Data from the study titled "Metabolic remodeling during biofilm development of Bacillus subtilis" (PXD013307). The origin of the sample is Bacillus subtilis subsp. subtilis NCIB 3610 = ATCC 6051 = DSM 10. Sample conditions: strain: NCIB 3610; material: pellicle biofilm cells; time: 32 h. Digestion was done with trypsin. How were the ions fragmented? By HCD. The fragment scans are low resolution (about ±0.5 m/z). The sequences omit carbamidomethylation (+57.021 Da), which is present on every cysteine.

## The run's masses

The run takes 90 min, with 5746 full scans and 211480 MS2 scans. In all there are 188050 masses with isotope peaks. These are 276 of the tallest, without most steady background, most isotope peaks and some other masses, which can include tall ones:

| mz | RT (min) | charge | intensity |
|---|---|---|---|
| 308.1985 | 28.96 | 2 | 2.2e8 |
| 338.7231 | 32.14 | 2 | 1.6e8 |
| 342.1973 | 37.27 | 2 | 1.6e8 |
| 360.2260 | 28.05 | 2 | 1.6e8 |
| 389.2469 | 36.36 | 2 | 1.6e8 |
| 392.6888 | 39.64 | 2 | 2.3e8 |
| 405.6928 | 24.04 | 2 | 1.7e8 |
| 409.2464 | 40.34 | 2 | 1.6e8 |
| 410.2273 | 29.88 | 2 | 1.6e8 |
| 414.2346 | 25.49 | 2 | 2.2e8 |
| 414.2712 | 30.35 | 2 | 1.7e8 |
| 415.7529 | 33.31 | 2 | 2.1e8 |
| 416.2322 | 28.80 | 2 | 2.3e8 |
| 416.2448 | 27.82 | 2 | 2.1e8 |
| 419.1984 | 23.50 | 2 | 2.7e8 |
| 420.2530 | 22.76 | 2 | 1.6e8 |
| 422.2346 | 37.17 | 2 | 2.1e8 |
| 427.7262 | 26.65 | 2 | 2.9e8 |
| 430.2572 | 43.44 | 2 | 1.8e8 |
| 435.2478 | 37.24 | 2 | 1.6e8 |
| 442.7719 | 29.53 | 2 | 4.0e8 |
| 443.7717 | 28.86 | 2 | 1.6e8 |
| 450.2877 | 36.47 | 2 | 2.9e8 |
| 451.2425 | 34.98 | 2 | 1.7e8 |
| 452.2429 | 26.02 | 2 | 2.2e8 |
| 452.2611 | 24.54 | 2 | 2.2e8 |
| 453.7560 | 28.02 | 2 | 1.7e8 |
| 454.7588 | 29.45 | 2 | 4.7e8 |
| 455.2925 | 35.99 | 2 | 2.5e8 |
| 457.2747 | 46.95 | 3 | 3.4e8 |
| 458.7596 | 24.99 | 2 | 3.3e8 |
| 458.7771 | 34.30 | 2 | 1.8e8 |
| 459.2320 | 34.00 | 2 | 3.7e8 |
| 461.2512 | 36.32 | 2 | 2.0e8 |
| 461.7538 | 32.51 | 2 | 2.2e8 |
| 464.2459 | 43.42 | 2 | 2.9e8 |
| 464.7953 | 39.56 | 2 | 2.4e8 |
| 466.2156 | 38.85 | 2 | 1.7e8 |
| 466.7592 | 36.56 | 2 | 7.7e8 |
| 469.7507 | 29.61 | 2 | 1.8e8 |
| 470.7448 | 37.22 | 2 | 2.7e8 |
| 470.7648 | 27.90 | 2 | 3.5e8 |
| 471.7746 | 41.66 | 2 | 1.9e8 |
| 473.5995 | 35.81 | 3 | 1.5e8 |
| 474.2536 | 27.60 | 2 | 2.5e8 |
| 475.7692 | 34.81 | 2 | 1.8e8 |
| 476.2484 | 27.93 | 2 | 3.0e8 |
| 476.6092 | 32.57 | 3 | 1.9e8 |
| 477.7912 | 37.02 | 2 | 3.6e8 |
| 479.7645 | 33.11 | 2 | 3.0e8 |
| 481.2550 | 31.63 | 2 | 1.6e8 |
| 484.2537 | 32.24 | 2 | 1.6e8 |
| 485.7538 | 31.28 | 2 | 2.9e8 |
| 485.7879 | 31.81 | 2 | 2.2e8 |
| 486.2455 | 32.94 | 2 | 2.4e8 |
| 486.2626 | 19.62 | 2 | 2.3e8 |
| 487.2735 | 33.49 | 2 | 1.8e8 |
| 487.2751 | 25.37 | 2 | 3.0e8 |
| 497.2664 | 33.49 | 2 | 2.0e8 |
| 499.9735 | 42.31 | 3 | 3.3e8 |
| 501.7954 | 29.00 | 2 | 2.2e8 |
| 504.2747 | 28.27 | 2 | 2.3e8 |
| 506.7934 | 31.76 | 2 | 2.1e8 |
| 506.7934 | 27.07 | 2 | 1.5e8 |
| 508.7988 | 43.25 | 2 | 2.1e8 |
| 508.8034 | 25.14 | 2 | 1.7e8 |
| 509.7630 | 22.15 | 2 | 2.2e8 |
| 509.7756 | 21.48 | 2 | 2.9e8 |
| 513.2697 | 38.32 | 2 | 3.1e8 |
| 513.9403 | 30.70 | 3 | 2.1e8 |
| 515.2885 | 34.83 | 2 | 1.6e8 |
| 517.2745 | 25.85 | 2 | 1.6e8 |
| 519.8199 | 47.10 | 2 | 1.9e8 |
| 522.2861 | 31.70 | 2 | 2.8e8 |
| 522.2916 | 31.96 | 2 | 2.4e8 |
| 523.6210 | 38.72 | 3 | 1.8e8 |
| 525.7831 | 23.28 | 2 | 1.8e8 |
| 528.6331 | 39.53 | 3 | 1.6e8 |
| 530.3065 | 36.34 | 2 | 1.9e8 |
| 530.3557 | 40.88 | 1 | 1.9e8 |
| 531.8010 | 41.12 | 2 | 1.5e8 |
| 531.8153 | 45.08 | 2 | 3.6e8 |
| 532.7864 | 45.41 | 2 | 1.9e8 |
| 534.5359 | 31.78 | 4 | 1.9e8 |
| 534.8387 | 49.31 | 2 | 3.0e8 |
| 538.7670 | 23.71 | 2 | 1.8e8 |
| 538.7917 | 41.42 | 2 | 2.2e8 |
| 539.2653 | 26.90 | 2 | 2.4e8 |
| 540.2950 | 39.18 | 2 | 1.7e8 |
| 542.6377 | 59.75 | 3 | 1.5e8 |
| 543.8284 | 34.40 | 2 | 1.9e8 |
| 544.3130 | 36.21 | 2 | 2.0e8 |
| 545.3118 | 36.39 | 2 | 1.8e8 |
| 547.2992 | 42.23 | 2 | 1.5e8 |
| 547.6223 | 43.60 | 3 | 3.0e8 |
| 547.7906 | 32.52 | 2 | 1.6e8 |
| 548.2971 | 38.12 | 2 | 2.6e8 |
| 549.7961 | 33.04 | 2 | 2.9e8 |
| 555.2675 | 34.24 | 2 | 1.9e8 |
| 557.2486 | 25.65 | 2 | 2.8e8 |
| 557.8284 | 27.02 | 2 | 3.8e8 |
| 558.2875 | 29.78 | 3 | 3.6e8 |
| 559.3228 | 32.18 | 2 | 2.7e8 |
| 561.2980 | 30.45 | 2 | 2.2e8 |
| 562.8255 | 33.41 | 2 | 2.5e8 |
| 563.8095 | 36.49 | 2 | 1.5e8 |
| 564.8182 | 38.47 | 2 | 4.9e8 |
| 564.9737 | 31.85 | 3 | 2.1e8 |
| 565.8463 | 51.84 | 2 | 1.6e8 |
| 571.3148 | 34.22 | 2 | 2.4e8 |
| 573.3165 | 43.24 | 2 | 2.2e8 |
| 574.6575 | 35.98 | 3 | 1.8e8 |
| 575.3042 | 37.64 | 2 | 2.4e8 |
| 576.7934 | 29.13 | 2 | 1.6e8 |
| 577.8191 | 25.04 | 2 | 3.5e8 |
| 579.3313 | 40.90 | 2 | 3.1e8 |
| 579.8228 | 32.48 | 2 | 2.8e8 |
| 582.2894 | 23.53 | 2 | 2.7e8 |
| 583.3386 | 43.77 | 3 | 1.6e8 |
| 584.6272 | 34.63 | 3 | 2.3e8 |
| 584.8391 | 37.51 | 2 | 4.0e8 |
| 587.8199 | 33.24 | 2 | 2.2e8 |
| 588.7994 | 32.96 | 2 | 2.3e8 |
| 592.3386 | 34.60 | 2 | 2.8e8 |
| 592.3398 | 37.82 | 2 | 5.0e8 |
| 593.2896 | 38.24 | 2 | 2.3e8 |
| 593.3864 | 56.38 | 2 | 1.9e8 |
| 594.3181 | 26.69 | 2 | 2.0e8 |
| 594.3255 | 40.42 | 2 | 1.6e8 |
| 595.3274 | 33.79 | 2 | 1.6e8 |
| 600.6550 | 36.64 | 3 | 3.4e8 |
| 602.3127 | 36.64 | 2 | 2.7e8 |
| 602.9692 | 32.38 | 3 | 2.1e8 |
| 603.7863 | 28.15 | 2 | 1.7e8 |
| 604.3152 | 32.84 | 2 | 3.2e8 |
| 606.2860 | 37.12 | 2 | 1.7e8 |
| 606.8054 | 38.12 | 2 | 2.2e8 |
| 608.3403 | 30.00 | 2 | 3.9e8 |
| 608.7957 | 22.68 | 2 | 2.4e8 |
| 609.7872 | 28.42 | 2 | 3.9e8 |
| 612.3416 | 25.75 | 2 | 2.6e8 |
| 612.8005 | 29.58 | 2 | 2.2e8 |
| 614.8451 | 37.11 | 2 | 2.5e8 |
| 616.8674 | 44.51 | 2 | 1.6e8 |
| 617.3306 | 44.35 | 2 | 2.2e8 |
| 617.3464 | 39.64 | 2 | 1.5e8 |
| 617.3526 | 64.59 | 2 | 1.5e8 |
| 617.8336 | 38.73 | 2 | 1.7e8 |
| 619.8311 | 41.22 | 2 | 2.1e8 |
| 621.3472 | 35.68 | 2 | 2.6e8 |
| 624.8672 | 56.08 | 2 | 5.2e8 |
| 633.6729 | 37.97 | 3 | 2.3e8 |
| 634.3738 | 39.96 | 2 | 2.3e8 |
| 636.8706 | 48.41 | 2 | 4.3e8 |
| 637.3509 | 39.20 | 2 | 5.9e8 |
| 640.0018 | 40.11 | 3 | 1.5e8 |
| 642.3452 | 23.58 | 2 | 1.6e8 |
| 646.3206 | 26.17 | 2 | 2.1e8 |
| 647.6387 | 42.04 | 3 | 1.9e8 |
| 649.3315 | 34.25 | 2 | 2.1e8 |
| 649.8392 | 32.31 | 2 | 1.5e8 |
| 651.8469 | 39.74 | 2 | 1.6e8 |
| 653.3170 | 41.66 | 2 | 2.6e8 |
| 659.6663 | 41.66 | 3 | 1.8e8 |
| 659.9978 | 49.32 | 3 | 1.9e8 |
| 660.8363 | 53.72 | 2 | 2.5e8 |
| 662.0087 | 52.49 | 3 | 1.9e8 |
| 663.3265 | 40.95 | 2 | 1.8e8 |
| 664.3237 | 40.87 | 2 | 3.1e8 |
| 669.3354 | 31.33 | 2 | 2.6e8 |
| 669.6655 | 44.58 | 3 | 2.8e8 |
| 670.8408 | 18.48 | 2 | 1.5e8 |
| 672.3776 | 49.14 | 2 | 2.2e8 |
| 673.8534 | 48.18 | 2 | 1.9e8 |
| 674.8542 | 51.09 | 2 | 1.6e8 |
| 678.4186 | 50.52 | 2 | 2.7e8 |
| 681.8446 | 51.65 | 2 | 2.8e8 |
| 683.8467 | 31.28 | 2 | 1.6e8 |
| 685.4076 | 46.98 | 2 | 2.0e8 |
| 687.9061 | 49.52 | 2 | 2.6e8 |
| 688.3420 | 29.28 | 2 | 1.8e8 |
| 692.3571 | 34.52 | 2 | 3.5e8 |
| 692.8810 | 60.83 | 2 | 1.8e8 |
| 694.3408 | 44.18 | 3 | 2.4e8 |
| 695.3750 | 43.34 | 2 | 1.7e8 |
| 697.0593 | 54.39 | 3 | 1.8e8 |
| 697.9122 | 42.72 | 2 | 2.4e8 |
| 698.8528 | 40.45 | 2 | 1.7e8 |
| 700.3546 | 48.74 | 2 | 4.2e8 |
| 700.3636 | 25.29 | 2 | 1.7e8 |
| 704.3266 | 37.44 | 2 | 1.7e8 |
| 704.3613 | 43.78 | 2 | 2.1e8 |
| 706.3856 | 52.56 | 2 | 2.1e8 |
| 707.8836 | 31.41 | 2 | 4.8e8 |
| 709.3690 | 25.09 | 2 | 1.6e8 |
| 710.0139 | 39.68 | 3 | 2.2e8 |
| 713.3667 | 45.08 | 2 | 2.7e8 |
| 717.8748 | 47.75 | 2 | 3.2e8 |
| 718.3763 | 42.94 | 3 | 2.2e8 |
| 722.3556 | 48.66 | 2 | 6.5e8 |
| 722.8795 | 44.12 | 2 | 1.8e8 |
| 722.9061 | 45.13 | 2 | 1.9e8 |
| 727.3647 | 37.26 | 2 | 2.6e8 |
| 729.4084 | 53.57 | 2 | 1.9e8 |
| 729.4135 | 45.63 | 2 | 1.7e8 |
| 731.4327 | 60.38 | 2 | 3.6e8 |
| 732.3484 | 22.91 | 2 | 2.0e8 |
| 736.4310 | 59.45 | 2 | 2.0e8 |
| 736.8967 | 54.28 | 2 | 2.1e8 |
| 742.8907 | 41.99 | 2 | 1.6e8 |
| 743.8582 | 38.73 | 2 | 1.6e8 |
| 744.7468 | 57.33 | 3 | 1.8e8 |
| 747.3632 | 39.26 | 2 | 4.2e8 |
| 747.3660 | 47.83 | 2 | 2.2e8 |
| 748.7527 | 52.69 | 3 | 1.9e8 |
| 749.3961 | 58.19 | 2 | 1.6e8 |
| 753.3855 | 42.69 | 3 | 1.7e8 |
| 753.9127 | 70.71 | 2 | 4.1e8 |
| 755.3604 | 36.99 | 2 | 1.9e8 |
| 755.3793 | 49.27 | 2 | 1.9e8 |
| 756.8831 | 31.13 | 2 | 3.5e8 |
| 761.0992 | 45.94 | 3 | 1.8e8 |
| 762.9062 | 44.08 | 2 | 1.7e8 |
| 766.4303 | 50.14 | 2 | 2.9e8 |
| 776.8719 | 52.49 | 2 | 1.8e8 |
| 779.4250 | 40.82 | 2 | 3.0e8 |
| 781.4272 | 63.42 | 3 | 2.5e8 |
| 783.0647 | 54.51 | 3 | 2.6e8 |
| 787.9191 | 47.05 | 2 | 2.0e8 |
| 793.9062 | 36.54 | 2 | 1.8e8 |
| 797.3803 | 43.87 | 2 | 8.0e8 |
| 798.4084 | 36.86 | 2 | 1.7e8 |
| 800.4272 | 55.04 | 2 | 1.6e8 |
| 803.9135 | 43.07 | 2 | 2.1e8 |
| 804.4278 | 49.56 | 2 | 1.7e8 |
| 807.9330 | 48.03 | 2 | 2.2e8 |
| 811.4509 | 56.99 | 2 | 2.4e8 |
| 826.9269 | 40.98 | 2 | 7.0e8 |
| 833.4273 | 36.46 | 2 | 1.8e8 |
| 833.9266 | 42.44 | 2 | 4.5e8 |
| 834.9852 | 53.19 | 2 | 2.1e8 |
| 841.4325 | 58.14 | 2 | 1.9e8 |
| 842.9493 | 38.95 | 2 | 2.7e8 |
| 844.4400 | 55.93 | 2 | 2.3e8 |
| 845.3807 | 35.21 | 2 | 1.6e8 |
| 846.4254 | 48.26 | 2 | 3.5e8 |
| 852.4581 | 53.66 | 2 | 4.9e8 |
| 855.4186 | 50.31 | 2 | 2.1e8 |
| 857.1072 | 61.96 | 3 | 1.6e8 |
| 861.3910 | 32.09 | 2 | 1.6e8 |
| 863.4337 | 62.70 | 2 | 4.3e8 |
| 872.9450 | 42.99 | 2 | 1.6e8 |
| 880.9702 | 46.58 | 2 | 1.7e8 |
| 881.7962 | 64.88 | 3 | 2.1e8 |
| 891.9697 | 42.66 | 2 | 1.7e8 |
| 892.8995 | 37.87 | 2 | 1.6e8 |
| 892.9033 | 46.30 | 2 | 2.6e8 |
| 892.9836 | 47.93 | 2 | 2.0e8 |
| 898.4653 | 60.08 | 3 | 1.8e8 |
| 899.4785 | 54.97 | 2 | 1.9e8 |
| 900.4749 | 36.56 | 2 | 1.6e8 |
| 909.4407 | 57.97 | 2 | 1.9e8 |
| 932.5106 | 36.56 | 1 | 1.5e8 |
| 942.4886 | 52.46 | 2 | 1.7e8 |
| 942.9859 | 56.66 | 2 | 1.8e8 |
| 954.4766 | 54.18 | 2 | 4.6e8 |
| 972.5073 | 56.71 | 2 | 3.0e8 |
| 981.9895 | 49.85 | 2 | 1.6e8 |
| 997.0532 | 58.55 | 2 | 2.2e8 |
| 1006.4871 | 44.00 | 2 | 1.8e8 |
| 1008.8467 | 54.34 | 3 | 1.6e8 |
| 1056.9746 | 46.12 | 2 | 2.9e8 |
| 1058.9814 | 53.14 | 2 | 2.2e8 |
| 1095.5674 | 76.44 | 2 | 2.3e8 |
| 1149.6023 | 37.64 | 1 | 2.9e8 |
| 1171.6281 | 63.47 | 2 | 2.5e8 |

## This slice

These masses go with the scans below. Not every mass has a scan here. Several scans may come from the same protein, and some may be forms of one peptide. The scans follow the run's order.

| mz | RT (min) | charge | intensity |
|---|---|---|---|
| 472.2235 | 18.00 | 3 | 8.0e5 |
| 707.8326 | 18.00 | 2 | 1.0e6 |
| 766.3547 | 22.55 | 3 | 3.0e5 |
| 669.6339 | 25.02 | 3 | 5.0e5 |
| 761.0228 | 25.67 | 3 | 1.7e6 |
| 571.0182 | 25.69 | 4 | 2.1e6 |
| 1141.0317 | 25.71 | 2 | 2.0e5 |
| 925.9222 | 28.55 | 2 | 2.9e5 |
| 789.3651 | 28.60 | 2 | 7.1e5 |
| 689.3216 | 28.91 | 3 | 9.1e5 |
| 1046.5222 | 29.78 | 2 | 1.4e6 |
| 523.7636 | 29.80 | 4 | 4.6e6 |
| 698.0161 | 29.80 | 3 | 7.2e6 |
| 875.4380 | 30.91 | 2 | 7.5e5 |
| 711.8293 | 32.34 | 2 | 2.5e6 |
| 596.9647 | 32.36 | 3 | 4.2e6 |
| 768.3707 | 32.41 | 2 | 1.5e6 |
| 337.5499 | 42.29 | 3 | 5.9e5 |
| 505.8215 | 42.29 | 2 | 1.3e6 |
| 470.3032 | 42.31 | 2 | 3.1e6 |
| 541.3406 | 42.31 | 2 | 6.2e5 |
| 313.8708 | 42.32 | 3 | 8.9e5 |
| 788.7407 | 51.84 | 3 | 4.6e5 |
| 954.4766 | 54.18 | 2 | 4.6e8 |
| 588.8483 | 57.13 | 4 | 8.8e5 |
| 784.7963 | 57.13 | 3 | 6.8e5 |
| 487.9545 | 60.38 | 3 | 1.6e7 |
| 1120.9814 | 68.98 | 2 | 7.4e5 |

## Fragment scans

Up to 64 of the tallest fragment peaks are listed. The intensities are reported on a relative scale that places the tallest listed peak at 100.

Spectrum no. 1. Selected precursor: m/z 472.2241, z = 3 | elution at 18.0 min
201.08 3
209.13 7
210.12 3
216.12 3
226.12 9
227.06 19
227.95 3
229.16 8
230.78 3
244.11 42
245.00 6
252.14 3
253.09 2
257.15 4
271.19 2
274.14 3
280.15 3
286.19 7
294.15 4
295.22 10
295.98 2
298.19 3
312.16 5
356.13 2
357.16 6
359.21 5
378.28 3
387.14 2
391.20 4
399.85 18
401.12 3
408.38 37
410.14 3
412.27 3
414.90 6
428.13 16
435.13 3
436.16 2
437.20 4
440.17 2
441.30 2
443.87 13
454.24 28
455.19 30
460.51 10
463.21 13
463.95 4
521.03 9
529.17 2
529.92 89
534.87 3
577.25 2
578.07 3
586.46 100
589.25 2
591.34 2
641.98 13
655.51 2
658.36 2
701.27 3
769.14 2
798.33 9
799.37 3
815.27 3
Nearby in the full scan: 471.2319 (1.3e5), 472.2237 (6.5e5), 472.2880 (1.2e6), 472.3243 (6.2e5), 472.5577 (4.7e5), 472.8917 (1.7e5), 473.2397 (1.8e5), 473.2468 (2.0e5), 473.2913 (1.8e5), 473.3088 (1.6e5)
First choice: DQIDGAPEERER
Probability correct: 99%
Source protein: Elongation factor Tu (tuf, P33166)
Peak annotations: 216.12 a2, 226.12 b2-H2O, 227.06 b2-NH3, 244.11 b2, 295.22 y4²⁺, 357.16 b3, 408.38 y6²⁺, 443.87 y7²⁺, 454.24 b4-H2O, 455.19 b4-NH3, 460.51 y3, 463.21 y8-H2O²⁺, 521.03 y9-H2O²⁺, 529.17 b5, 529.92 y9²⁺, 586.46 y10²⁺, 589.25 y4, 798.33 y6-NH3 or a8

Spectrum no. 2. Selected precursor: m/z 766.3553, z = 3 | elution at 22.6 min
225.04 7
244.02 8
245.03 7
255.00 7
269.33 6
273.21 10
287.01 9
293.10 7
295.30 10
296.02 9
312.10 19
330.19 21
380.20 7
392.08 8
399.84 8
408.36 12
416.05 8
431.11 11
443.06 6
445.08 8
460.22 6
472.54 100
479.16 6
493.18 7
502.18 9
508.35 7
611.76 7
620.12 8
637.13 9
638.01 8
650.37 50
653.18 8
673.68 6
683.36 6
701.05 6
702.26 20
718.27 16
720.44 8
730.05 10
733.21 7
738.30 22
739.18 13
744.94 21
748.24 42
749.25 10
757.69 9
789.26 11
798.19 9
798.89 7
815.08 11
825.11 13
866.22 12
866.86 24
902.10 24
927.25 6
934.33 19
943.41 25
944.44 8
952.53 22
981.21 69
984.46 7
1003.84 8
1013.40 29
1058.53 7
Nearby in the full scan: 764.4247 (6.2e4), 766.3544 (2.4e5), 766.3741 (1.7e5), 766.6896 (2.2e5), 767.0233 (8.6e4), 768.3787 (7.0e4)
Relative to scan 1, this peptide measures about 882.39 Da heavier. The peaks in common include scan 1's y3, y4²⁺ and y6²⁺.
First choice: SGKGTAM(+15.99)AYDQIDGAPEERER
Probability correct: 99%
Source protein: Elongation factor Tu (tuf, P33166)
Peak annotations: 255.00 b3-H2O, 273.21 b3, 287.01 y2-NH3, 295.30 y4²⁺, 312.10 b4-H2O, 330.19 b4, 408.36 y6²⁺, 431.11 b5, 460.22 y3, 472.54 y12³⁺ or y8²⁺, 502.18 b6, 620.12 b12²⁺, 650.37 y11²⁺, 702.26 b8-H2O, 718.27 y5, 720.44 b8, 789.26 y13²⁺, 825.11 y14²⁺, 866.22 b9-NH3, 934.33 y16²⁺, 943.41 y8, 944.44 y8 iso1, 984.46 y17²⁺, 1013.40 y18²⁺, 1058.53 y9

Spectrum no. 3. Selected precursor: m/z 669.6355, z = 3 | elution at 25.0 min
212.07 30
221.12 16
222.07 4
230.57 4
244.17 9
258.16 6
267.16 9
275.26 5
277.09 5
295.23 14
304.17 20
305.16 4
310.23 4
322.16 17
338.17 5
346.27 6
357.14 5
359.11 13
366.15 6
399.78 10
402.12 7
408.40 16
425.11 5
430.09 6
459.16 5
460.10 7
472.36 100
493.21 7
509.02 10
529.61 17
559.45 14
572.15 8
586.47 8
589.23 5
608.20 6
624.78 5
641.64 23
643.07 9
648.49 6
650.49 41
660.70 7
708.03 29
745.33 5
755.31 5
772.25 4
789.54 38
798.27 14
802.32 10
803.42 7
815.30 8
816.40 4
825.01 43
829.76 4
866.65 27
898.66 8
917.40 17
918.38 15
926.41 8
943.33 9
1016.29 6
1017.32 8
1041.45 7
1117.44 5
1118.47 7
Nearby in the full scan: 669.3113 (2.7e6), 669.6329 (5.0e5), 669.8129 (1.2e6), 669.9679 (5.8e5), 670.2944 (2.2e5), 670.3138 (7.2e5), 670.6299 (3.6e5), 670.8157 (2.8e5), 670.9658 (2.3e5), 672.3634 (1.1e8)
Compared with scan 2, this peptide measures about 290.16 Da lighter. Recurring here: that scan's y4²⁺, y6²⁺, y8, y11²⁺, y13²⁺ and y14²⁺. Shifted by that mass: that scan's b6 to 212.07 (b3 here), b8 to 430.09 (b5 here).
First choice: GT(-18.01)AM(+15.99)AYDQIDGAPEERER
Probability correct: 85%
Source protein: Elongation factor Tu (tuf, P33166)
Peak annotations: 212.07 b3, 230.57 y3²⁺, 295.23 y4²⁺, 304.17 y2, 359.11 b4, 402.12 a5, 408.40 y6²⁺, 430.09 b5, 472.36 y12³⁺ or y8²⁺, 529.61 y9²⁺, 572.15 y4-NH3, 586.47 y10²⁺, 589.23 y4, 650.49 y11²⁺, 708.03 y12²⁺, 789.54 y13²⁺, 798.27 y6-NH3, 815.30 y6, 816.40 y6 iso1, 825.01 y14²⁺, 926.41 y8-NH3, 943.33 y8, 1041.45 y9-NH3

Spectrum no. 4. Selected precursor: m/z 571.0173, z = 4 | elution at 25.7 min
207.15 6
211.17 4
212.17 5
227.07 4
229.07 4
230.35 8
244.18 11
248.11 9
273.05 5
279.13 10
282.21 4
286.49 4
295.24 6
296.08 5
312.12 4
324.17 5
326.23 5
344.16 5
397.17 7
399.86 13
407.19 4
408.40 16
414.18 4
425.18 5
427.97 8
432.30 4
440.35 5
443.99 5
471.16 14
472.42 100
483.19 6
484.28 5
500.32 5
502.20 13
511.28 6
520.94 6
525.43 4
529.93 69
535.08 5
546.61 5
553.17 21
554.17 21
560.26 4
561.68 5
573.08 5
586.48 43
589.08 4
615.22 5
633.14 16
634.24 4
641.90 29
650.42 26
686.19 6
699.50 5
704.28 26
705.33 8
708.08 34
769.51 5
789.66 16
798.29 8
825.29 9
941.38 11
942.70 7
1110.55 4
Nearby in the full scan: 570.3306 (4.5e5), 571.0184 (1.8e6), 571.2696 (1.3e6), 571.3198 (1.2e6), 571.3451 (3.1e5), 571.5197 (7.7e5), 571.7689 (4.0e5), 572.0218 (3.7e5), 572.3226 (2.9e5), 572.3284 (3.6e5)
Against scan 2, this peptide measures about 16.00 Da lighter. Recurring here: that scan's b3, b6, y6²⁺, y11²⁺, y13²⁺ and y14²⁺. Shifted by that mass: that scan's b8 to 704.28.
First choice: SGKGTAMAYDQIDGAPEERER
Probability correct: 99%
Source protein: Elongation factor Tu (tuf, P33166)
Peak annotations: 273.05 b3, 312.12 b4-H2O, 408.40 y6²⁺, 414.18 b5-NH3, 472.42 y12³⁺ or y8²⁺, 502.20 b6, 529.93 y9²⁺, 586.48 y10²⁺, 615.22 b7-H2O, 633.14 b7, 634.24 b7 iso1, 650.42 y11²⁺, 704.28 b8, 705.33 b8 iso1, 708.08 y12²⁺, 789.66 y13²⁺, 798.29 y6-NH3, 825.29 y14²⁺, 1110.55 b11

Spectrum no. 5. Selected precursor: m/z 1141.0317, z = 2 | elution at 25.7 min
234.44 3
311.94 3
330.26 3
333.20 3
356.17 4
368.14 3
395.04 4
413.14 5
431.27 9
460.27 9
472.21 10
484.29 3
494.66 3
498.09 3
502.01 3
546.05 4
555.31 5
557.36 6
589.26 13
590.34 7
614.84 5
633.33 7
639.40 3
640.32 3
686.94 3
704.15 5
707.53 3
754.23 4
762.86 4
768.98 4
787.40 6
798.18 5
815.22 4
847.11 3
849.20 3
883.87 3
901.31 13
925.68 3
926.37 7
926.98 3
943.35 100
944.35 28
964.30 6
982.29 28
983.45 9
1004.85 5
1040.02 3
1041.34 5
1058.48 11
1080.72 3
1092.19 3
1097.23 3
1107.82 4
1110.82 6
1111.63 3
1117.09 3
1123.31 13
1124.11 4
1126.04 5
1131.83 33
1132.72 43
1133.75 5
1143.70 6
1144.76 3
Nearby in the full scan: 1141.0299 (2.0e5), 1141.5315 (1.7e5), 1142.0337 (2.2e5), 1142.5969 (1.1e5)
Compared with scan 2, the neutral mass is about 16.00 Da lighter. Shared peaks include scan 2's b4, b5, y3, y8 and y9.
First choice: SGKGTAMAYDQIDGAPEERER
Probability correct: 99%
Source protein: Elongation factor Tu (tuf, P33166)
Peak annotations: 330.26 b4, 413.14 b5-H2O, 431.27 b5, 460.27 y3, 484.29 b6-H2O, 589.26 y4, 633.33 b7, 943.35 y8, 944.35 y8 iso1, 982.29 b10, 983.45 b10 iso1, 1058.48 y9, 1131.83 p-H2O²⁺

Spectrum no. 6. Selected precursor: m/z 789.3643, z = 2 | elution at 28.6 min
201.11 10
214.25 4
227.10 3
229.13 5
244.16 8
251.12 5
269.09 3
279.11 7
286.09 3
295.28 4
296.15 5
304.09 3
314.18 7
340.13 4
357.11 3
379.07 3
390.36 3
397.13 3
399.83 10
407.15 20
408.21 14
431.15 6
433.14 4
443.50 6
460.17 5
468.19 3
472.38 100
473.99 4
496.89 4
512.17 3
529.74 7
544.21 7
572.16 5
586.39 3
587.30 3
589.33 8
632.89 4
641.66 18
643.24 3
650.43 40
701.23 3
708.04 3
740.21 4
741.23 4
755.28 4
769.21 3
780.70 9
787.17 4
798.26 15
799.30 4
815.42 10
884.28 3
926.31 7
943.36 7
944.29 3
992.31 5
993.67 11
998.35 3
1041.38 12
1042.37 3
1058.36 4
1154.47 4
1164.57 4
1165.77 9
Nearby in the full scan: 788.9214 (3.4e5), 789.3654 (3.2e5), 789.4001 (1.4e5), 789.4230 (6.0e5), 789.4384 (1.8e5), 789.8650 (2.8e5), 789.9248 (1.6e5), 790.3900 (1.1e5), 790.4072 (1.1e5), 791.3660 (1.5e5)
Compared with scan 1, the neutral mass is about 163.06 Da heavier. The peaks in common include scan 1's y3, y4, y9²⁺ and y10²⁺. Moved by the same mass: that scan's b2 to 407.15 (b3 here).
First choice: YDQIDGAPEERER
Probability correct: 99%
Source protein: Elongation factor Tu (tuf, P33166)
Peak annotations: 251.12 a2, 279.11 b2, 286.09 y2-H2O, 304.09 y2, 379.07 a3, 407.15 b3, 460.17 y3, 472.38 y8²⁺, 529.74 y9²⁺, 586.39 y10²⁺, 589.33 y4, 650.43 y11²⁺, 701.23 y5-NH3, 780.70 p-H2O²⁺, 815.42 y6, 1041.38 y9-NH3, 1042.37 y9-NH3 iso1, 1154.47 y10-NH3

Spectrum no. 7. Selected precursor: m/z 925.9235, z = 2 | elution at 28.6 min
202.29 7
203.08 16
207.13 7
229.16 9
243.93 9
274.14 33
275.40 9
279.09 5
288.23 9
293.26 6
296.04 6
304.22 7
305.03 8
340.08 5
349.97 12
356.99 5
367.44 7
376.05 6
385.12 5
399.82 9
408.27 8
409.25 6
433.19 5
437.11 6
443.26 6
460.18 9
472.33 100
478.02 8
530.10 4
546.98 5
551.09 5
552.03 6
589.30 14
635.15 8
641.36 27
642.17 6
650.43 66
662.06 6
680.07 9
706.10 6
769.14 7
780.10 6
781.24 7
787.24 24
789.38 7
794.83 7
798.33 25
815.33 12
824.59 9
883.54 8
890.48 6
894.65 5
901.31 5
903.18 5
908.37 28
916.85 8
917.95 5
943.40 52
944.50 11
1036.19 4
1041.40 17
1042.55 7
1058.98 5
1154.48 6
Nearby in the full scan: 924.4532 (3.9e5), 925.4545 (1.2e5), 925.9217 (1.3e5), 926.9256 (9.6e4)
Compared with scan 6, the neutral mass is about 273.12 Da heavier. Recurring here: scan 6's y2, y3, y4, y6, y8²⁺ and y11²⁺. Moved by the same mass: scan 6's b2 to 552.03 (b5 here).
First choice: AMAYDQIDGAPEERER
Probability correct: 99%
Source protein: Elongation factor Tu (tuf, P33166)
Peak annotations: 203.08 b2, 274.14 b3, 304.22 y2, 437.11 b4, 443.26 y3-NH3, 460.18 y3, 472.33 y8²⁺, 552.03 b5, 589.30 y4, 641.36 y11-H2O²⁺, 650.43 y11²⁺, 789.38 y13²⁺, 798.33 y6-NH3, 815.33 y6, 908.37 b8, 916.85 p-H2O²⁺, 943.40 y8, 944.50 y8 iso1, 1041.40 y9-NH3, 1042.55 y9-NH3 iso1, 1154.48 y10-NH3

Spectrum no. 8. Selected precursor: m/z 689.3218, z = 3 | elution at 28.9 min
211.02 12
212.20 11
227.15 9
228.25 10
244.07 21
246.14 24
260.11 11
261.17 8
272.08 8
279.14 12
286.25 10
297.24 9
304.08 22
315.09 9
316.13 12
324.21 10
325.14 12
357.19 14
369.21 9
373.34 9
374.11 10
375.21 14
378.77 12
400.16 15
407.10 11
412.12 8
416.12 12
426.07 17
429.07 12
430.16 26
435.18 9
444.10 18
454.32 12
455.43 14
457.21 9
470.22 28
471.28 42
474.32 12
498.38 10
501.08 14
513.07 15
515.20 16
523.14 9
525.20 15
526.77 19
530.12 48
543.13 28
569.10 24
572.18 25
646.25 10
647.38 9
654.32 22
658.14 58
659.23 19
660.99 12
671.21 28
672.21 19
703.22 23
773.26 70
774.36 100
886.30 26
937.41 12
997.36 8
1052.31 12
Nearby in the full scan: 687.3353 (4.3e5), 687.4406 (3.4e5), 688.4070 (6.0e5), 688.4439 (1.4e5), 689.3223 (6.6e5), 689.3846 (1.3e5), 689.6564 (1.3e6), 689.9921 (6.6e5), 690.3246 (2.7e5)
First choice: SGK(+70.04)GTAMAYDQIDGAPEER
Probability correct: 75%
Source protein: Elongation factor Tu (tuf, P33166), if the peptide is right
Peak annotations: 304.08 y2, 315.09 a3, 400.16 b4, 416.12 y3-NH3, 501.08 b5, 513.07 y4-NH3, 526.77 b10²⁺, 530.12 y4, 572.18 b6, 658.14 y6, 659.23 y6 iso1, 703.22 b7, 773.26 y7, 774.36 b8, 886.30 y8, 937.41 b9 or b18-H2O²⁺, 997.36 y9-NH3, 1052.31 b10

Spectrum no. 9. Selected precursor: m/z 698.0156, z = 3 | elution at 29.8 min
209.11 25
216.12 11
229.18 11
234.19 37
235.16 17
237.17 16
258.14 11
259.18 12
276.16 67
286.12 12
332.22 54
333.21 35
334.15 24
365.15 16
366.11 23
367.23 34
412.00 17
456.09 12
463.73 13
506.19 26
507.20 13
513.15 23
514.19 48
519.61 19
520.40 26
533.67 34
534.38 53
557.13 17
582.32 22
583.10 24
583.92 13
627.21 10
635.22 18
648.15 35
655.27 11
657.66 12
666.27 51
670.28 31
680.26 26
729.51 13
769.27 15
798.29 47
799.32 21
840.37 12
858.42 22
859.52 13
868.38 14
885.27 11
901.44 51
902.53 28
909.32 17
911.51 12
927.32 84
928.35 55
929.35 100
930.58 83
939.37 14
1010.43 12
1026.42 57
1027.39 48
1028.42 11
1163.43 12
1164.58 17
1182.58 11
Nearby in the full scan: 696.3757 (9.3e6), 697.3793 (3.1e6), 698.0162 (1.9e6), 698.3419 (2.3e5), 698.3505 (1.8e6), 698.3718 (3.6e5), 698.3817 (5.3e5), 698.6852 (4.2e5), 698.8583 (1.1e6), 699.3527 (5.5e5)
First choice: ERGITISTAHVEYETETR
Probability correct: 99%
Source protein: Elongation factor Tu (tuf, P33166)
Peak annotations: 258.14 a2 or y2-H2O, 276.16 y2, 286.12 b2, 456.09 b4, 506.19 y4, 533.67 b10²⁺, 582.32 y9²⁺, 635.22 y5, 648.15 b12²⁺, 655.27 y17³⁺, 670.28 b6, 729.51 b13²⁺, 798.29 y6, 799.32 y6 iso1, 840.37 b8-H2O, 858.42 b8, 859.52 b8 iso1, 909.32 y7-H2O or b16²⁺, 927.32 y7, 928.35 y7 iso1, 929.35 b9, 1026.42 y8, 1163.43 y9

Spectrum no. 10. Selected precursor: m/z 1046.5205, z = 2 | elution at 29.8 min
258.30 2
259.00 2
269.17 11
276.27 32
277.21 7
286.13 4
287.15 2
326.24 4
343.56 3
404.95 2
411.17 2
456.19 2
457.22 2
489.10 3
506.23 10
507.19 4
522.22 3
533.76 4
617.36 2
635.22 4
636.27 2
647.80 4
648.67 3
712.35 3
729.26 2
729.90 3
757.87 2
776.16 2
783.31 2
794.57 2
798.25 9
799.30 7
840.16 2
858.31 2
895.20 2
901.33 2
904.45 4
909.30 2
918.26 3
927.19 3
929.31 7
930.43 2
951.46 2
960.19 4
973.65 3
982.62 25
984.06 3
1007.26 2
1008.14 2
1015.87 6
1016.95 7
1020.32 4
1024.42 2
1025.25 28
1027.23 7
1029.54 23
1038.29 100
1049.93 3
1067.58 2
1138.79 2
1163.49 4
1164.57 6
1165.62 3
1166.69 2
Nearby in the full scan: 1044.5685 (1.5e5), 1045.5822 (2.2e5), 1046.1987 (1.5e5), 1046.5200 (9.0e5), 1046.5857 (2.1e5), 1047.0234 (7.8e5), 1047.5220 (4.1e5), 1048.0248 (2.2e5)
The same neutral mass as scan 9, at another charge and at about the same time. Recurring here: that scan's b2, b4, y2, y4, y5, y6 and y9.
First choice: ERGITISTAHVEYETETR
Probability correct: 99%
Source protein: Elongation factor Tu (tuf, P33166)
Peak annotations: 269.17 b2-NH3, 276.27 y2, 286.13 b2, 326.24 b3-NH3, 456.19 b4, 489.10 y4-NH3, 506.23 y4, 507.19 y4 iso1, 635.22 y5, 798.25 y6, 1038.29 p-NH3²⁺, 1163.49 y9, 1165.62 b11, 1166.69 b11 iso1

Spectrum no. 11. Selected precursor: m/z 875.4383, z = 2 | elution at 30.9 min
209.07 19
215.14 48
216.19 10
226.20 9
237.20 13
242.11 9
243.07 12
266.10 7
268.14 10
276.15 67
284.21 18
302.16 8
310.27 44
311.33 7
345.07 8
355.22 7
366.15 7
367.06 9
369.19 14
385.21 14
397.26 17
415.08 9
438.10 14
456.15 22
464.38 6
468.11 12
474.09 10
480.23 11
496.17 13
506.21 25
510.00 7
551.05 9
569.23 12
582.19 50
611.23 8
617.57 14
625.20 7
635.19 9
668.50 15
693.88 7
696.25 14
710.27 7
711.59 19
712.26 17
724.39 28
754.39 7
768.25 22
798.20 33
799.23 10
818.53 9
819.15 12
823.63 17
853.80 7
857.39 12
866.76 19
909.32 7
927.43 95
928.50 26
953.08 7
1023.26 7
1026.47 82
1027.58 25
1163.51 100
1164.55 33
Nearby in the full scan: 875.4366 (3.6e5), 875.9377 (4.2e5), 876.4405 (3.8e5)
Compared with scan 9, this peptide measures about 342.16 Da lighter. The peaks in common include that scan's y2, y4, y5, y6, y7, y8, y9 and y9²⁺.
First choice: ITISTAHVEYETETR
Probability correct: 99%
Source protein: Elongation factor Tu (tuf, P33166)
Peak annotations: 215.14 b2, 276.15 y2, 310.27 b3-H2O, 397.26 b4-H2O, 464.38 y7²⁺, 506.21 y4, 569.23 b6-H2O, 582.19 y9²⁺, 635.19 y5, 668.50 y11²⁺, 724.39 b7, 798.20 y6, 799.23 y6 iso1, 819.15 y14²⁺, 909.32 y7-H2O, 927.43 y7, 928.50 y7 iso1, 1026.47 y8, 1027.58 y8 iso1, 1163.51 y9, 1164.55 y9 iso1

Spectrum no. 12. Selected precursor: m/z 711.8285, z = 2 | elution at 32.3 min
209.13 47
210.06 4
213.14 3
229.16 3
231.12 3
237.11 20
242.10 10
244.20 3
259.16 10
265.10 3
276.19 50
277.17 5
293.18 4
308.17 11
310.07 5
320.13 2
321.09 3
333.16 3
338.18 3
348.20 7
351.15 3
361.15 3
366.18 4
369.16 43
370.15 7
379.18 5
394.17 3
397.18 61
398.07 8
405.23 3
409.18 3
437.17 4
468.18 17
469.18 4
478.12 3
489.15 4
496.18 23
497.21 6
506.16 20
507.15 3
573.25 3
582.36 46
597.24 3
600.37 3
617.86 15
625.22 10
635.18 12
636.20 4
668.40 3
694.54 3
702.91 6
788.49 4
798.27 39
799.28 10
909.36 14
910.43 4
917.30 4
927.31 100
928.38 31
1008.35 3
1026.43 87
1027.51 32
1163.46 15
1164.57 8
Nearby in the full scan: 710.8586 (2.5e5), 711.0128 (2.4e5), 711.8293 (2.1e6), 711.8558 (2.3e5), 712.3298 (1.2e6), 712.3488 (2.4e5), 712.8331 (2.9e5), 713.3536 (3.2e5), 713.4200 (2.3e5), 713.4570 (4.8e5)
Compared with scan 11, this peptide measures about 327.22 Da lighter. The peaks in common include scan 11's y4, y5, y6, y7, y8, y9, y9²⁺ and y11²⁺. Moved by the same mass: that scan's b7 to 397.18 (b4 here).
First choice: STAHVEYETETR
Probability correct: 99%
Source protein: Elongation factor Tu (tuf, P33166)
Peak annotations: 242.10 b3-H2O, 259.16 y2-NH3, 276.19 y2, 369.16 a4, 379.18 b4-H2O, 397.18 b4, 398.07 b4 iso1, 405.23 y3, 468.18 a5, 478.12 b5-H2O, 489.15 y4-NH3, 496.18 b5, 497.21 b5 iso1, 506.16 y4, 507.15 y4 iso1, 582.36 y9²⁺, 597.24 a6, 617.86 y10²⁺, 625.22 b6, 635.18 y5, 636.20 y5 iso1, 668.40 y11²⁺, 702.91 p-H2O²⁺, 798.27 y6, 799.28 y6 iso1, 909.36 y7-H2O, 910.43 y7-H2O iso1, 917.30 b8, 927.31 y7, 928.38 y7 iso1, 1008.35 y8-H2O, 1026.43 y8, 1027.51 y8 iso1, 1163.46 y9, 1164.57 y9 iso1

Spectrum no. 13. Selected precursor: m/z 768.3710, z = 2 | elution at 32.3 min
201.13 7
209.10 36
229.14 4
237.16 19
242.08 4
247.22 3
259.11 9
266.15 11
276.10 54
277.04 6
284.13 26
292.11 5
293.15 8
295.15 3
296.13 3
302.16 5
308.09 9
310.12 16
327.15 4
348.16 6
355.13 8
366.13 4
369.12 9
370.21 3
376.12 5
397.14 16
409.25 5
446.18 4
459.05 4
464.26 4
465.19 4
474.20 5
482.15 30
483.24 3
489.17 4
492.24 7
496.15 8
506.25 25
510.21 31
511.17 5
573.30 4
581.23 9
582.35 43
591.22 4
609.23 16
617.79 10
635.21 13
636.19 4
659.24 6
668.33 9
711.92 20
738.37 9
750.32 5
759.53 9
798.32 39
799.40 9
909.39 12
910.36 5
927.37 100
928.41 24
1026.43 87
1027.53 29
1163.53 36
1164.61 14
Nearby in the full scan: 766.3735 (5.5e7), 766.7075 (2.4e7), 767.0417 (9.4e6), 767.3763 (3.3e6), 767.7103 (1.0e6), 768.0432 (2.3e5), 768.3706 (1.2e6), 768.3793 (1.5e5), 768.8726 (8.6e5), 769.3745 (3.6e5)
Relative to scan 12, the neutral mass is about 113.09 Da heavier. Recurring here: scan 12's y5, y6, y7, y8, y9, y9²⁺, y10²⁺ and y11²⁺. Shifted by that mass: scan 12's b4 to 510.21 (b5 here), b5 to 609.23 (b6 here), b6 to 738.37 (b7 here).
First choice: ISTAHVEYETETR
Probability correct: 99%
Source protein: Elongation factor Tu (tuf, P33166)
Peak annotations: 201.13 b2, 259.11 y2-NH3, 276.10 y2, 284.13 b3-H2O, 302.16 b3, 355.13 b4-H2O, 464.26 y7²⁺, 482.15 a5, 489.17 y4-NH3, 492.24 b5-H2O, 506.25 y4, 510.21 b5, 511.17 b5 iso1, 582.35 y9²⁺, 591.22 b6-H2O, 609.23 b6, 617.79 y10²⁺, 635.21 y5, 636.19 y5 iso1, 668.33 y11²⁺, 711.92 y12²⁺, 738.37 b7, 759.53 p-H2O²⁺, 798.32 y6, 799.40 y6 iso1, 909.39 y7-H2O, 927.37 y7, 928.41 y7 iso1, 1026.43 y8, 1027.53 y8 iso1, 1163.53 y9, 1164.61 y9 iso1

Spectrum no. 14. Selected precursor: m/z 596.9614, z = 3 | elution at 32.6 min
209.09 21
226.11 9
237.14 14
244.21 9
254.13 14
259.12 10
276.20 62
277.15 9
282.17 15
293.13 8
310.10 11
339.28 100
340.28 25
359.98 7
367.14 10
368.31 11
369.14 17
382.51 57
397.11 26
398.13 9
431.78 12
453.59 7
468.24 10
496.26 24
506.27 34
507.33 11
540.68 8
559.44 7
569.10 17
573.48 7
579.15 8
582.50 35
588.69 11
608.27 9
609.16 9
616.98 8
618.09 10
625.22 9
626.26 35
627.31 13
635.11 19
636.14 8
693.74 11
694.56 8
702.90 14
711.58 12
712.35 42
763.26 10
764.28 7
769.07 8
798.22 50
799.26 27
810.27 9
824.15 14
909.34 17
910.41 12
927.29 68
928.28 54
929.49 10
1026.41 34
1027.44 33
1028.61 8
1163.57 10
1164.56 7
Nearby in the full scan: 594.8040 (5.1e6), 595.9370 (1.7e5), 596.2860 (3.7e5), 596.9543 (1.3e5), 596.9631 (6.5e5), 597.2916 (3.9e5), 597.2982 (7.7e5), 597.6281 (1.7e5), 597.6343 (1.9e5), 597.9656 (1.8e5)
First choice: GIT(-18.01)ISTAHVEYETETR
Probability correct: 45%
Other candidates: GITIST(-18.01)AHVEYETETR (prob. 25%); GITIS(-18.01)TAHVEYETETR (prob. 15%)
Source protein: Elongation factor Tu (tuf, P33166)
Peak annotations (best match): 226.11 a3, 254.13 b3, 259.12 y2-NH3, 276.20 y2, 367.14 b4, 382.51 b8²⁺, 431.78 b9²⁺, 496.26 b10²⁺, 506.27 y4, 507.33 y4 iso1, 582.50 y9²⁺, 608.27 b7-H2O, 618.09 y10²⁺ or y5-NH3, 626.26 b7, 627.31 b7 iso1, 635.11 y5, 636.14 y5 iso1, 702.90 y12-H2O²⁺, 763.26 b8, 798.22 y6, 799.26 y6 iso1, 810.27 y14²⁺, 909.34 y7-H2O, 910.41 y7-H2O iso1, 927.29 y7, 1026.41 y8, 1163.57 y9, 1164.56 y9 iso1

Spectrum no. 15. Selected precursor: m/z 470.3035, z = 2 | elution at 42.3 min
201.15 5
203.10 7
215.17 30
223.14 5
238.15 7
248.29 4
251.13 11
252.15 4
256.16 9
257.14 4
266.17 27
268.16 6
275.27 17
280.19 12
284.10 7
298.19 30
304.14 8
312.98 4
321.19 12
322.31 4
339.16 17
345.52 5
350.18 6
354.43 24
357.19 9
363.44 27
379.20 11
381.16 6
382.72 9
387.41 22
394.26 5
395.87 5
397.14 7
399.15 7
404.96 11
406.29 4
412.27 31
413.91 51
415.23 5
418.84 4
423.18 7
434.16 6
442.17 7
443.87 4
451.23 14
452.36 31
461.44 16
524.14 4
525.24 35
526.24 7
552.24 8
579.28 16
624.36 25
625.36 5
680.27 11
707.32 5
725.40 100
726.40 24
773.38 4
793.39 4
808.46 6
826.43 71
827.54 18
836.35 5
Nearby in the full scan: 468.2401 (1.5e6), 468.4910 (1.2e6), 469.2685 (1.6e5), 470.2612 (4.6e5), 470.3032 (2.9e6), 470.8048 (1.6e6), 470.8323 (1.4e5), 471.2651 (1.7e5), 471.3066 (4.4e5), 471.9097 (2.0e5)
First choice: ITTVLHKK
Probability correct: 99%
Source protein: Elongation factor Tu (tuf, P33166)
Peak annotations: 215.17 b2, 275.27 y2, 298.19 b3-H2O, 363.44 y6²⁺, 394.26 y3-H2O, 412.27 y3, 413.91 y7²⁺, 415.23 b4, 461.44 p-H2O²⁺, 525.24 y4, 526.24 y4 iso1, 624.36 y5, 625.36 y5 iso1, 707.32 y6-H2O, 725.40 y6, 726.40 y6 iso1, 793.39 b7, 808.46 y7-H2O, 826.43 y7, 827.54 y7 iso1

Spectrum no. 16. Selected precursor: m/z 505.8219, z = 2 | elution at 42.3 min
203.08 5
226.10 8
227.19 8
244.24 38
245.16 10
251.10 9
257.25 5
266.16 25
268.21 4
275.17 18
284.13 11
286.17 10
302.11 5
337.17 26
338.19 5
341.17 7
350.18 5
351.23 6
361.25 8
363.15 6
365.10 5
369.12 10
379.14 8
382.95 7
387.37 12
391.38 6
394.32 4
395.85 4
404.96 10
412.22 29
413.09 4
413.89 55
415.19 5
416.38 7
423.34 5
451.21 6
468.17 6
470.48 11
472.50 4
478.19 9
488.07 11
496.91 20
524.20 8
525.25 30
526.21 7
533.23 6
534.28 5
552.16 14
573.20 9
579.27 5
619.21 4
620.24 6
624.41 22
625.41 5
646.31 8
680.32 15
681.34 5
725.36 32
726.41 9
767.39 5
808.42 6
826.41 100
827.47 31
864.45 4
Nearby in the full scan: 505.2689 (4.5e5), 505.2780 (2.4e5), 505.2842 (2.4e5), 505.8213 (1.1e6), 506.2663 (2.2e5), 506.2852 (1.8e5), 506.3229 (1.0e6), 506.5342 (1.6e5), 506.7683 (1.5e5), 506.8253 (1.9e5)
Compared with scan 15, the neutral mass is about 71.04 Da heavier. The two peak together, so the shorter may have broken off the longer in the ion source. Shared peaks include scan 15's y2, y3, y4, y5, y6, y6²⁺, y7 and y7²⁺. Shifted by that mass: scan 15's b2 to 286.17 (b3 here), b7 to 864.45 (b8 here).
First choice: AITTVLHKK
Probability correct: 99%
Source protein: Elongation factor Tu (tuf, P33166)
Peak annotations: 257.25 y2-H2O, 268.21 b3-H2O, 275.17 y2, 286.17 b3, 363.15 y6²⁺, 369.12 b4-H2O, 412.22 y3, 413.09 y3 iso1, 413.89 y7²⁺, 468.17 b5-H2O, 470.48 y8²⁺, 496.91 p-H2O²⁺, 525.25 y4, 526.21 y4 iso1, 624.41 y5, 625.41 y5 iso1, 725.36 y6, 726.41 y6 iso1, 808.42 y7-H2O, 826.41 y7, 827.47 y7 iso1, 864.45 b8

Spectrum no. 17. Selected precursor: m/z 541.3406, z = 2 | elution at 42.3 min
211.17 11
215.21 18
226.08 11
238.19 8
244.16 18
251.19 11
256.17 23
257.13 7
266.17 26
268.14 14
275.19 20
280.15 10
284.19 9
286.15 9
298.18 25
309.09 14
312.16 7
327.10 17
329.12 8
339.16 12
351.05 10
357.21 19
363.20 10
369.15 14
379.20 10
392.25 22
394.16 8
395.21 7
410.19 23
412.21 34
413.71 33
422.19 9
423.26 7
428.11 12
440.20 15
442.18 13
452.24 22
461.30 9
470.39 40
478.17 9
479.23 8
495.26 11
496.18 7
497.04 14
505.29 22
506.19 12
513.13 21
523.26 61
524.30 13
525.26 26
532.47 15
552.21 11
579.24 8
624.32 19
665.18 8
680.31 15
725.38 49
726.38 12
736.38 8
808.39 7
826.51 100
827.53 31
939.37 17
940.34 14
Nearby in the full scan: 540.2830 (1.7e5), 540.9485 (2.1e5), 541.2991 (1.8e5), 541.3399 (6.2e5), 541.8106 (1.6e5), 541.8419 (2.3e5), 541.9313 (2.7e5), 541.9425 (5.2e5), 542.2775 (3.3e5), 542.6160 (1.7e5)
Compared with scan 16, the neutral mass is about 71.04 Da heavier. The two peak together, so the shorter may have broken off the longer in the ion source. Recurring here: that scan's y3, y4, y5, y6, y6²⁺, y7, y7²⁺ and y8²⁺. Moved by the same mass: scan 16's b3 to 357.21 (b4 here).
First choice: AAITTVLHKK
Probability correct: 99%
Source protein: Elongation factor Tu (tuf, P33166)
Peak annotations: 238.19 b3-H2O, 256.17 b3, 275.19 y2, 329.12 a4, 339.16 b4-H2O, 357.21 b4, 363.20 y6²⁺, 394.16 y3-H2O, 412.21 y3, 413.71 y7²⁺, 440.20 b5-H2O, 470.39 y8²⁺, 525.26 y4, 532.47 p-H2O²⁺, 624.32 y5, 725.38 y6, 726.38 y6 iso1, 808.39 y7-H2O, 826.51 y7, 827.53 y7 iso1

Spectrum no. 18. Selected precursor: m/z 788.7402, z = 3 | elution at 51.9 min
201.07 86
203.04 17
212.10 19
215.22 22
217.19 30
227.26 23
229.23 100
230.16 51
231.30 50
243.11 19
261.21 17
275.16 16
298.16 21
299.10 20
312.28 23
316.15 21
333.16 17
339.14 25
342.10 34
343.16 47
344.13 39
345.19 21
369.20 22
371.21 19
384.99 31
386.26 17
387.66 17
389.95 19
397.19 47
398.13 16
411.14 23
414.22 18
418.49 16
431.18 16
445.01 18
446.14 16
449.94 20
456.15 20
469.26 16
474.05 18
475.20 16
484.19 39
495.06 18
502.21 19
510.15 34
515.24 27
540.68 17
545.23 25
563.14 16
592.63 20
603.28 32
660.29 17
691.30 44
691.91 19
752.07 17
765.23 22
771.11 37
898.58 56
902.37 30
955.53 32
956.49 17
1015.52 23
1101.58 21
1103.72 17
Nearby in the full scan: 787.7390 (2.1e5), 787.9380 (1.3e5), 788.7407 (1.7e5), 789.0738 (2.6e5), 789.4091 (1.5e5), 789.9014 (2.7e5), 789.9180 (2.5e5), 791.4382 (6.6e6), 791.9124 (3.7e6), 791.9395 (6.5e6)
First choice: DLLSEYDFPGDDVPVVKGSALK
Probability correct: 90%
Source protein: Elongation factor Tu (tuf, P33166)
Peak annotations: 201.07 a2, 229.23 b2, 243.11 y2-NH3, 342.10 b3, 411.14 b4-H2O, 449.94 y9²⁺, 603.28 y6, 691.30 y14²⁺, 765.23 y15²⁺, 898.58 y9

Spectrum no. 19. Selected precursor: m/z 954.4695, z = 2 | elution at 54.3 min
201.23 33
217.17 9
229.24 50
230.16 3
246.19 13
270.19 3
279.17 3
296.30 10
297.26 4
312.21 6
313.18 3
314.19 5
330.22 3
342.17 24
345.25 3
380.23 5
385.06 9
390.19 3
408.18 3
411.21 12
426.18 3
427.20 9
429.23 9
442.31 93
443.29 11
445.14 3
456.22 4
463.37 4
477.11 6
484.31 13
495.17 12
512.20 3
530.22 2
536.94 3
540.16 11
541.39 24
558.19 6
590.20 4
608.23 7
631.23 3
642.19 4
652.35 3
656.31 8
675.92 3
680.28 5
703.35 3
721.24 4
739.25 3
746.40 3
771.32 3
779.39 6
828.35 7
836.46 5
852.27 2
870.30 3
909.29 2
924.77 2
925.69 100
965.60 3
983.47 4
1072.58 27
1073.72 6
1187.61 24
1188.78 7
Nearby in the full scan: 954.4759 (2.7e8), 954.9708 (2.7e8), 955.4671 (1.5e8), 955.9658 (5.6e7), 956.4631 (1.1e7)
Relative to scan 18, the neutral mass is about 456.27 Da lighter. Recurring here: scan 18's b2 and b3. Shifted by that mass, divided by the ion's charge: that scan's y9 to 442.31 (y4 here), y14²⁺ to 463.37 (y9²⁺ here), y15²⁺ to 536.94 (y10²⁺ here).
First choice: DLLSEYDFPGDDVPVVK
Probability correct: 99%
Source protein: Elongation factor Tu (tuf, P33166)
Peak annotations: 201.23 a2, 229.24 b2, 246.19 y2, 314.19 a3, 342.17 b3, 345.25 y3, 411.21 b4-H2O, 429.23 b4, 442.31 y4, 443.29 y4 iso1, 463.37 y9²⁺, 530.22 a5, 536.94 y10²⁺, 540.16 b5-H2O, 541.39 y5, 558.19 b5, 656.31 y6, 675.92 y12²⁺, 703.35 b6-H2O, 721.24 b6, 771.32 y7, 836.46 b7, 925.69 y9, 983.47 b8, 1072.58 y10, 1073.72 y10 iso1, 1187.61 y11, 1188.78 y11 iso1

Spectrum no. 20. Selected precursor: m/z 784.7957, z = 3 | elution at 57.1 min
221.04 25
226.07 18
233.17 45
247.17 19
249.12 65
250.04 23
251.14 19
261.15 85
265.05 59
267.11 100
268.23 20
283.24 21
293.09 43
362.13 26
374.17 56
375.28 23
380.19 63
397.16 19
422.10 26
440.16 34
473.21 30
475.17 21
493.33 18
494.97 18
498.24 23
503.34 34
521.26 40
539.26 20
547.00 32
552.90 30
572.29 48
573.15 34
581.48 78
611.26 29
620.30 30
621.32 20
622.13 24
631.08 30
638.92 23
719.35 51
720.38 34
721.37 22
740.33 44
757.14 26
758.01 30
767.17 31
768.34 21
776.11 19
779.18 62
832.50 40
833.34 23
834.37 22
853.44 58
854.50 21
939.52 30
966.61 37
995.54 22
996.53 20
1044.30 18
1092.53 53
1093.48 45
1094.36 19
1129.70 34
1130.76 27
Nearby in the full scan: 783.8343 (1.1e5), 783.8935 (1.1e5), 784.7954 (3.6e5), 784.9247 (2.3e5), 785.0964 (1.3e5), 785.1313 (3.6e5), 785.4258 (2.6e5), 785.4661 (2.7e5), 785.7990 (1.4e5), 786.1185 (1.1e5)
First choice: EHILLSK(+70.04)NVGVPYIVVFLNK
Probability correct: 80%
Source protein: Elongation factor Tu (tuf, P33166), if the peptide is right
Peak annotations: 247.17 b4²⁺, 261.15 y2, 267.11 b2, 362.13 b3-H2O, 374.17 y3, 380.19 b3, 475.17 b4-H2O, 493.33 b4, 498.24 y8²⁺, 503.34 b8²⁺ or y4-H2O, 521.26 y4, 547.00 y9²⁺, 552.90 b9²⁺, 581.48 b10²⁺, 620.30 y5, 631.08 b11²⁺, 719.35 y6, 832.50 y7, 833.34 y7 iso1, 995.54 y8, 1092.53 y9, 1093.48 y9 iso1

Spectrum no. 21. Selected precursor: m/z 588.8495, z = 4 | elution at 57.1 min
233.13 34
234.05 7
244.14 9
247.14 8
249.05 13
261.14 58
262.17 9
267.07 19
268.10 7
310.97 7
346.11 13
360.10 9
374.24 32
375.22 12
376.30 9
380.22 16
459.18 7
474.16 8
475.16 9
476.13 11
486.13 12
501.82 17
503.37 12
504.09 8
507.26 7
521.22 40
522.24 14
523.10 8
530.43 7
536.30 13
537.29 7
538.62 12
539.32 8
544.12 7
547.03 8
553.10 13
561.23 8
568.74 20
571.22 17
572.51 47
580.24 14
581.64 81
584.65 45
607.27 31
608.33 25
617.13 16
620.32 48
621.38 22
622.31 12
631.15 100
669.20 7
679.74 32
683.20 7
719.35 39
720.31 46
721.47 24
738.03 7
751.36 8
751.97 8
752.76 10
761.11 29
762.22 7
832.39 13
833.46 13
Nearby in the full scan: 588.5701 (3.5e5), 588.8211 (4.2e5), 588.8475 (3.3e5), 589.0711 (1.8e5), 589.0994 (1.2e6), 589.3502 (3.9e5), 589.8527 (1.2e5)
First choice: EHILLSK(+70.04)NVGVPYIVVFLNK
Probability correct: 85%
Source protein: Elongation factor Tu (tuf, P33166)
Peak annotations: 244.14 y2-NH3, 247.14 b4²⁺, 249.05 b2-H2O, 261.14 y2, 267.07 b2, 374.24 y3, 375.22 y3 iso1, 380.22 b3, 503.37 b8²⁺, 521.22 y4, 522.24 y4 iso1, 547.03 y9²⁺, 581.64 b10²⁺, 584.65 p-H2O⁴⁺, 620.32 y5, 621.38 y5 iso1, 631.15 b11²⁺, 679.74 b12²⁺, 719.35 y6, 751.97 b13-H2O²⁺, 761.11 b13²⁺, 832.39 y7

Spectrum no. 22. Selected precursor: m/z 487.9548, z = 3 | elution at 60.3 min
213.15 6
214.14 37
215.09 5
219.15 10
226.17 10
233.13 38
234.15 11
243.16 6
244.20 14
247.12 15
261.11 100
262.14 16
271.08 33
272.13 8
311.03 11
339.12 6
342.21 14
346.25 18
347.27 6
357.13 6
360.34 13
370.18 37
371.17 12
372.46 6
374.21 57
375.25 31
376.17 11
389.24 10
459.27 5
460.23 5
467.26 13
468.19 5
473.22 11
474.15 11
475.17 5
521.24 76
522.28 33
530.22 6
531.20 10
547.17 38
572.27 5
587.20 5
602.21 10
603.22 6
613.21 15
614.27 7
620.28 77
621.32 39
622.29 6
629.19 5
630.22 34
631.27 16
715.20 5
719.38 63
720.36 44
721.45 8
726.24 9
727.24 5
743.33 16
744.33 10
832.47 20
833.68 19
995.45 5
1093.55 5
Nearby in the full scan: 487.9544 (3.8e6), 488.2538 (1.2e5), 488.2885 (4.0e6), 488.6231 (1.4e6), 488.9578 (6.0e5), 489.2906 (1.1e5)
Relative to scan 21, the neutral mass is about 890.53 Da lighter. Recurring here: scan 21's y2, y3, y4, y5, y6, y7 and y9²⁺.
First choice: NVGVPYIVVFLNK
Probability correct: 99%
Source protein: Elongation factor Tu (tuf, P33166)
Peak annotations: 214.14 b2, 261.11 y2, 271.08 b3, 342.21 a4, 357.13 y3-NH3, 360.34 y6²⁺, 370.18 b4, 371.17 b4 iso1, 374.21 y3, 467.26 b5, 468.19 b5 iso1, 521.24 y4, 522.28 y4 iso1, 547.17 y9²⁺, 613.21 b6-NH3, 614.27 b6-NH3 iso1, 620.28 y5, 621.32 y5 iso1, 630.22 b6, 631.27 b6 iso1, 719.38 y6, 743.33 b7, 744.33 b7 iso1, 832.47 y7, 995.45 y8

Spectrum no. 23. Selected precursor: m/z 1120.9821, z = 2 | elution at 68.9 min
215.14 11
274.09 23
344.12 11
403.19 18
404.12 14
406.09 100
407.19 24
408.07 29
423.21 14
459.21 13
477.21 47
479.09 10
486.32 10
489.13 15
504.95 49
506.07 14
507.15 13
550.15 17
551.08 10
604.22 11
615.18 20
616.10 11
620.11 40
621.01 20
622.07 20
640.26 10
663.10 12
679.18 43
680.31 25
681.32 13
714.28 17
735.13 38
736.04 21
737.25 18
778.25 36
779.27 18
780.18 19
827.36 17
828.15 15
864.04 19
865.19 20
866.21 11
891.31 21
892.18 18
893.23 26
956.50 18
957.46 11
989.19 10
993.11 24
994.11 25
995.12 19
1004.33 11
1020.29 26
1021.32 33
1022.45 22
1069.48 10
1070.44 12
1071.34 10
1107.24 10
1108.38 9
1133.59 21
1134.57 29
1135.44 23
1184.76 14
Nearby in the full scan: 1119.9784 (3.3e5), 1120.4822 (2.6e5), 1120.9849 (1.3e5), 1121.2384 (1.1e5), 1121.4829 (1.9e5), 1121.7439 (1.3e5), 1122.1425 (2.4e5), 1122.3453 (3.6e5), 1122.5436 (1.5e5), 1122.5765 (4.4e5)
First choice: unknown

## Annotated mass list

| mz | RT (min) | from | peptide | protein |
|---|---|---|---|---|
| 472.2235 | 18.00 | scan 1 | DQIDGAPEERER | tuf |
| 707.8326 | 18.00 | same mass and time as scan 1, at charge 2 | DQIDGAPEERER | tuf |
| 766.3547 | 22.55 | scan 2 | SGKGTAM(+15.99)AYDQIDGAPEERER | tuf |
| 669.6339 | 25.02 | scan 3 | GT(-18.01)AM(+15.99)AYDQIDGAPEERER | tuf |
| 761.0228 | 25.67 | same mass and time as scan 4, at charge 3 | SGKGTAMAYDQIDGAPEERER | tuf |
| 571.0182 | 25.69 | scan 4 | SGKGTAMAYDQIDGAPEERER | tuf |
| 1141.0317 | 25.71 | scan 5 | SGKGTAMAYDQIDGAPEERER | tuf |
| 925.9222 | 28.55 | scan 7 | AMAYDQIDGAPEERER | tuf |
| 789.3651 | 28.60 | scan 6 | YDQIDGAPEERER | tuf |
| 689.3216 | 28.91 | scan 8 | SGK(+70.04)GTAMAYDQIDGAPEER (uncertain) | tuf, if the peptide is right |
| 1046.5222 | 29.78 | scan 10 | ERGITISTAHVEYETETR | tuf |
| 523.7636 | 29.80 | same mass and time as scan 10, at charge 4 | ERGITISTAHVEYETETR | tuf |
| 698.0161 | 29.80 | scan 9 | ERGITISTAHVEYETETR | tuf |
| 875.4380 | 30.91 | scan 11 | ITISTAHVEYETETR | tuf |
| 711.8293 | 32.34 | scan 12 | STAHVEYETETR | tuf |
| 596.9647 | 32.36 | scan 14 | GIT(-18.01)ISTAHVEYETETR (site uncertain) | tuf |
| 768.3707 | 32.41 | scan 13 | ISTAHVEYETETR | tuf |
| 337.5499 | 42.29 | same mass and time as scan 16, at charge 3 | AITTVLHKK | tuf |
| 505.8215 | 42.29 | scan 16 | AITTVLHKK | tuf |
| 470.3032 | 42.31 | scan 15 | ITTVLHKK | tuf |
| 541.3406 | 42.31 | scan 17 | AAITTVLHKK | tuf |
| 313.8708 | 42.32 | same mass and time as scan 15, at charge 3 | ITTVLHKK | tuf |
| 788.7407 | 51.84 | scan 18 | DLLSEYDFPGDDVPVVKGSALK | tuf |
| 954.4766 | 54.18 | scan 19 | DLLSEYDFPGDDVPVVK | tuf |
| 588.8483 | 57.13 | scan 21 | EHILLSK(+70.04)NVGVPYIVVFLNK | tuf |
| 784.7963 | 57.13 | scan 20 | EHILLSK(+70.04)NVGVPYIVVFLNK (uncertain) | tuf, if the peptide is right |
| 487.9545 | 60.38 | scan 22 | NVGVPYIVVFLNK | tuf |
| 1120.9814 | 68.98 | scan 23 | unassigned | - |

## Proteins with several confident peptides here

- Scans 1, 2, 3, 4, 5, 6, 7, 9, 10, 11, 12, 13, 14, 15, 16, 17, 18, 19, 21 and 22: 17 peptides of Elongation factor Tu (tuf, P33166). These scans cover residues 30-76, 119-138 and 157-178 of its 396 residues. Scans 8 and 20 may belong here too.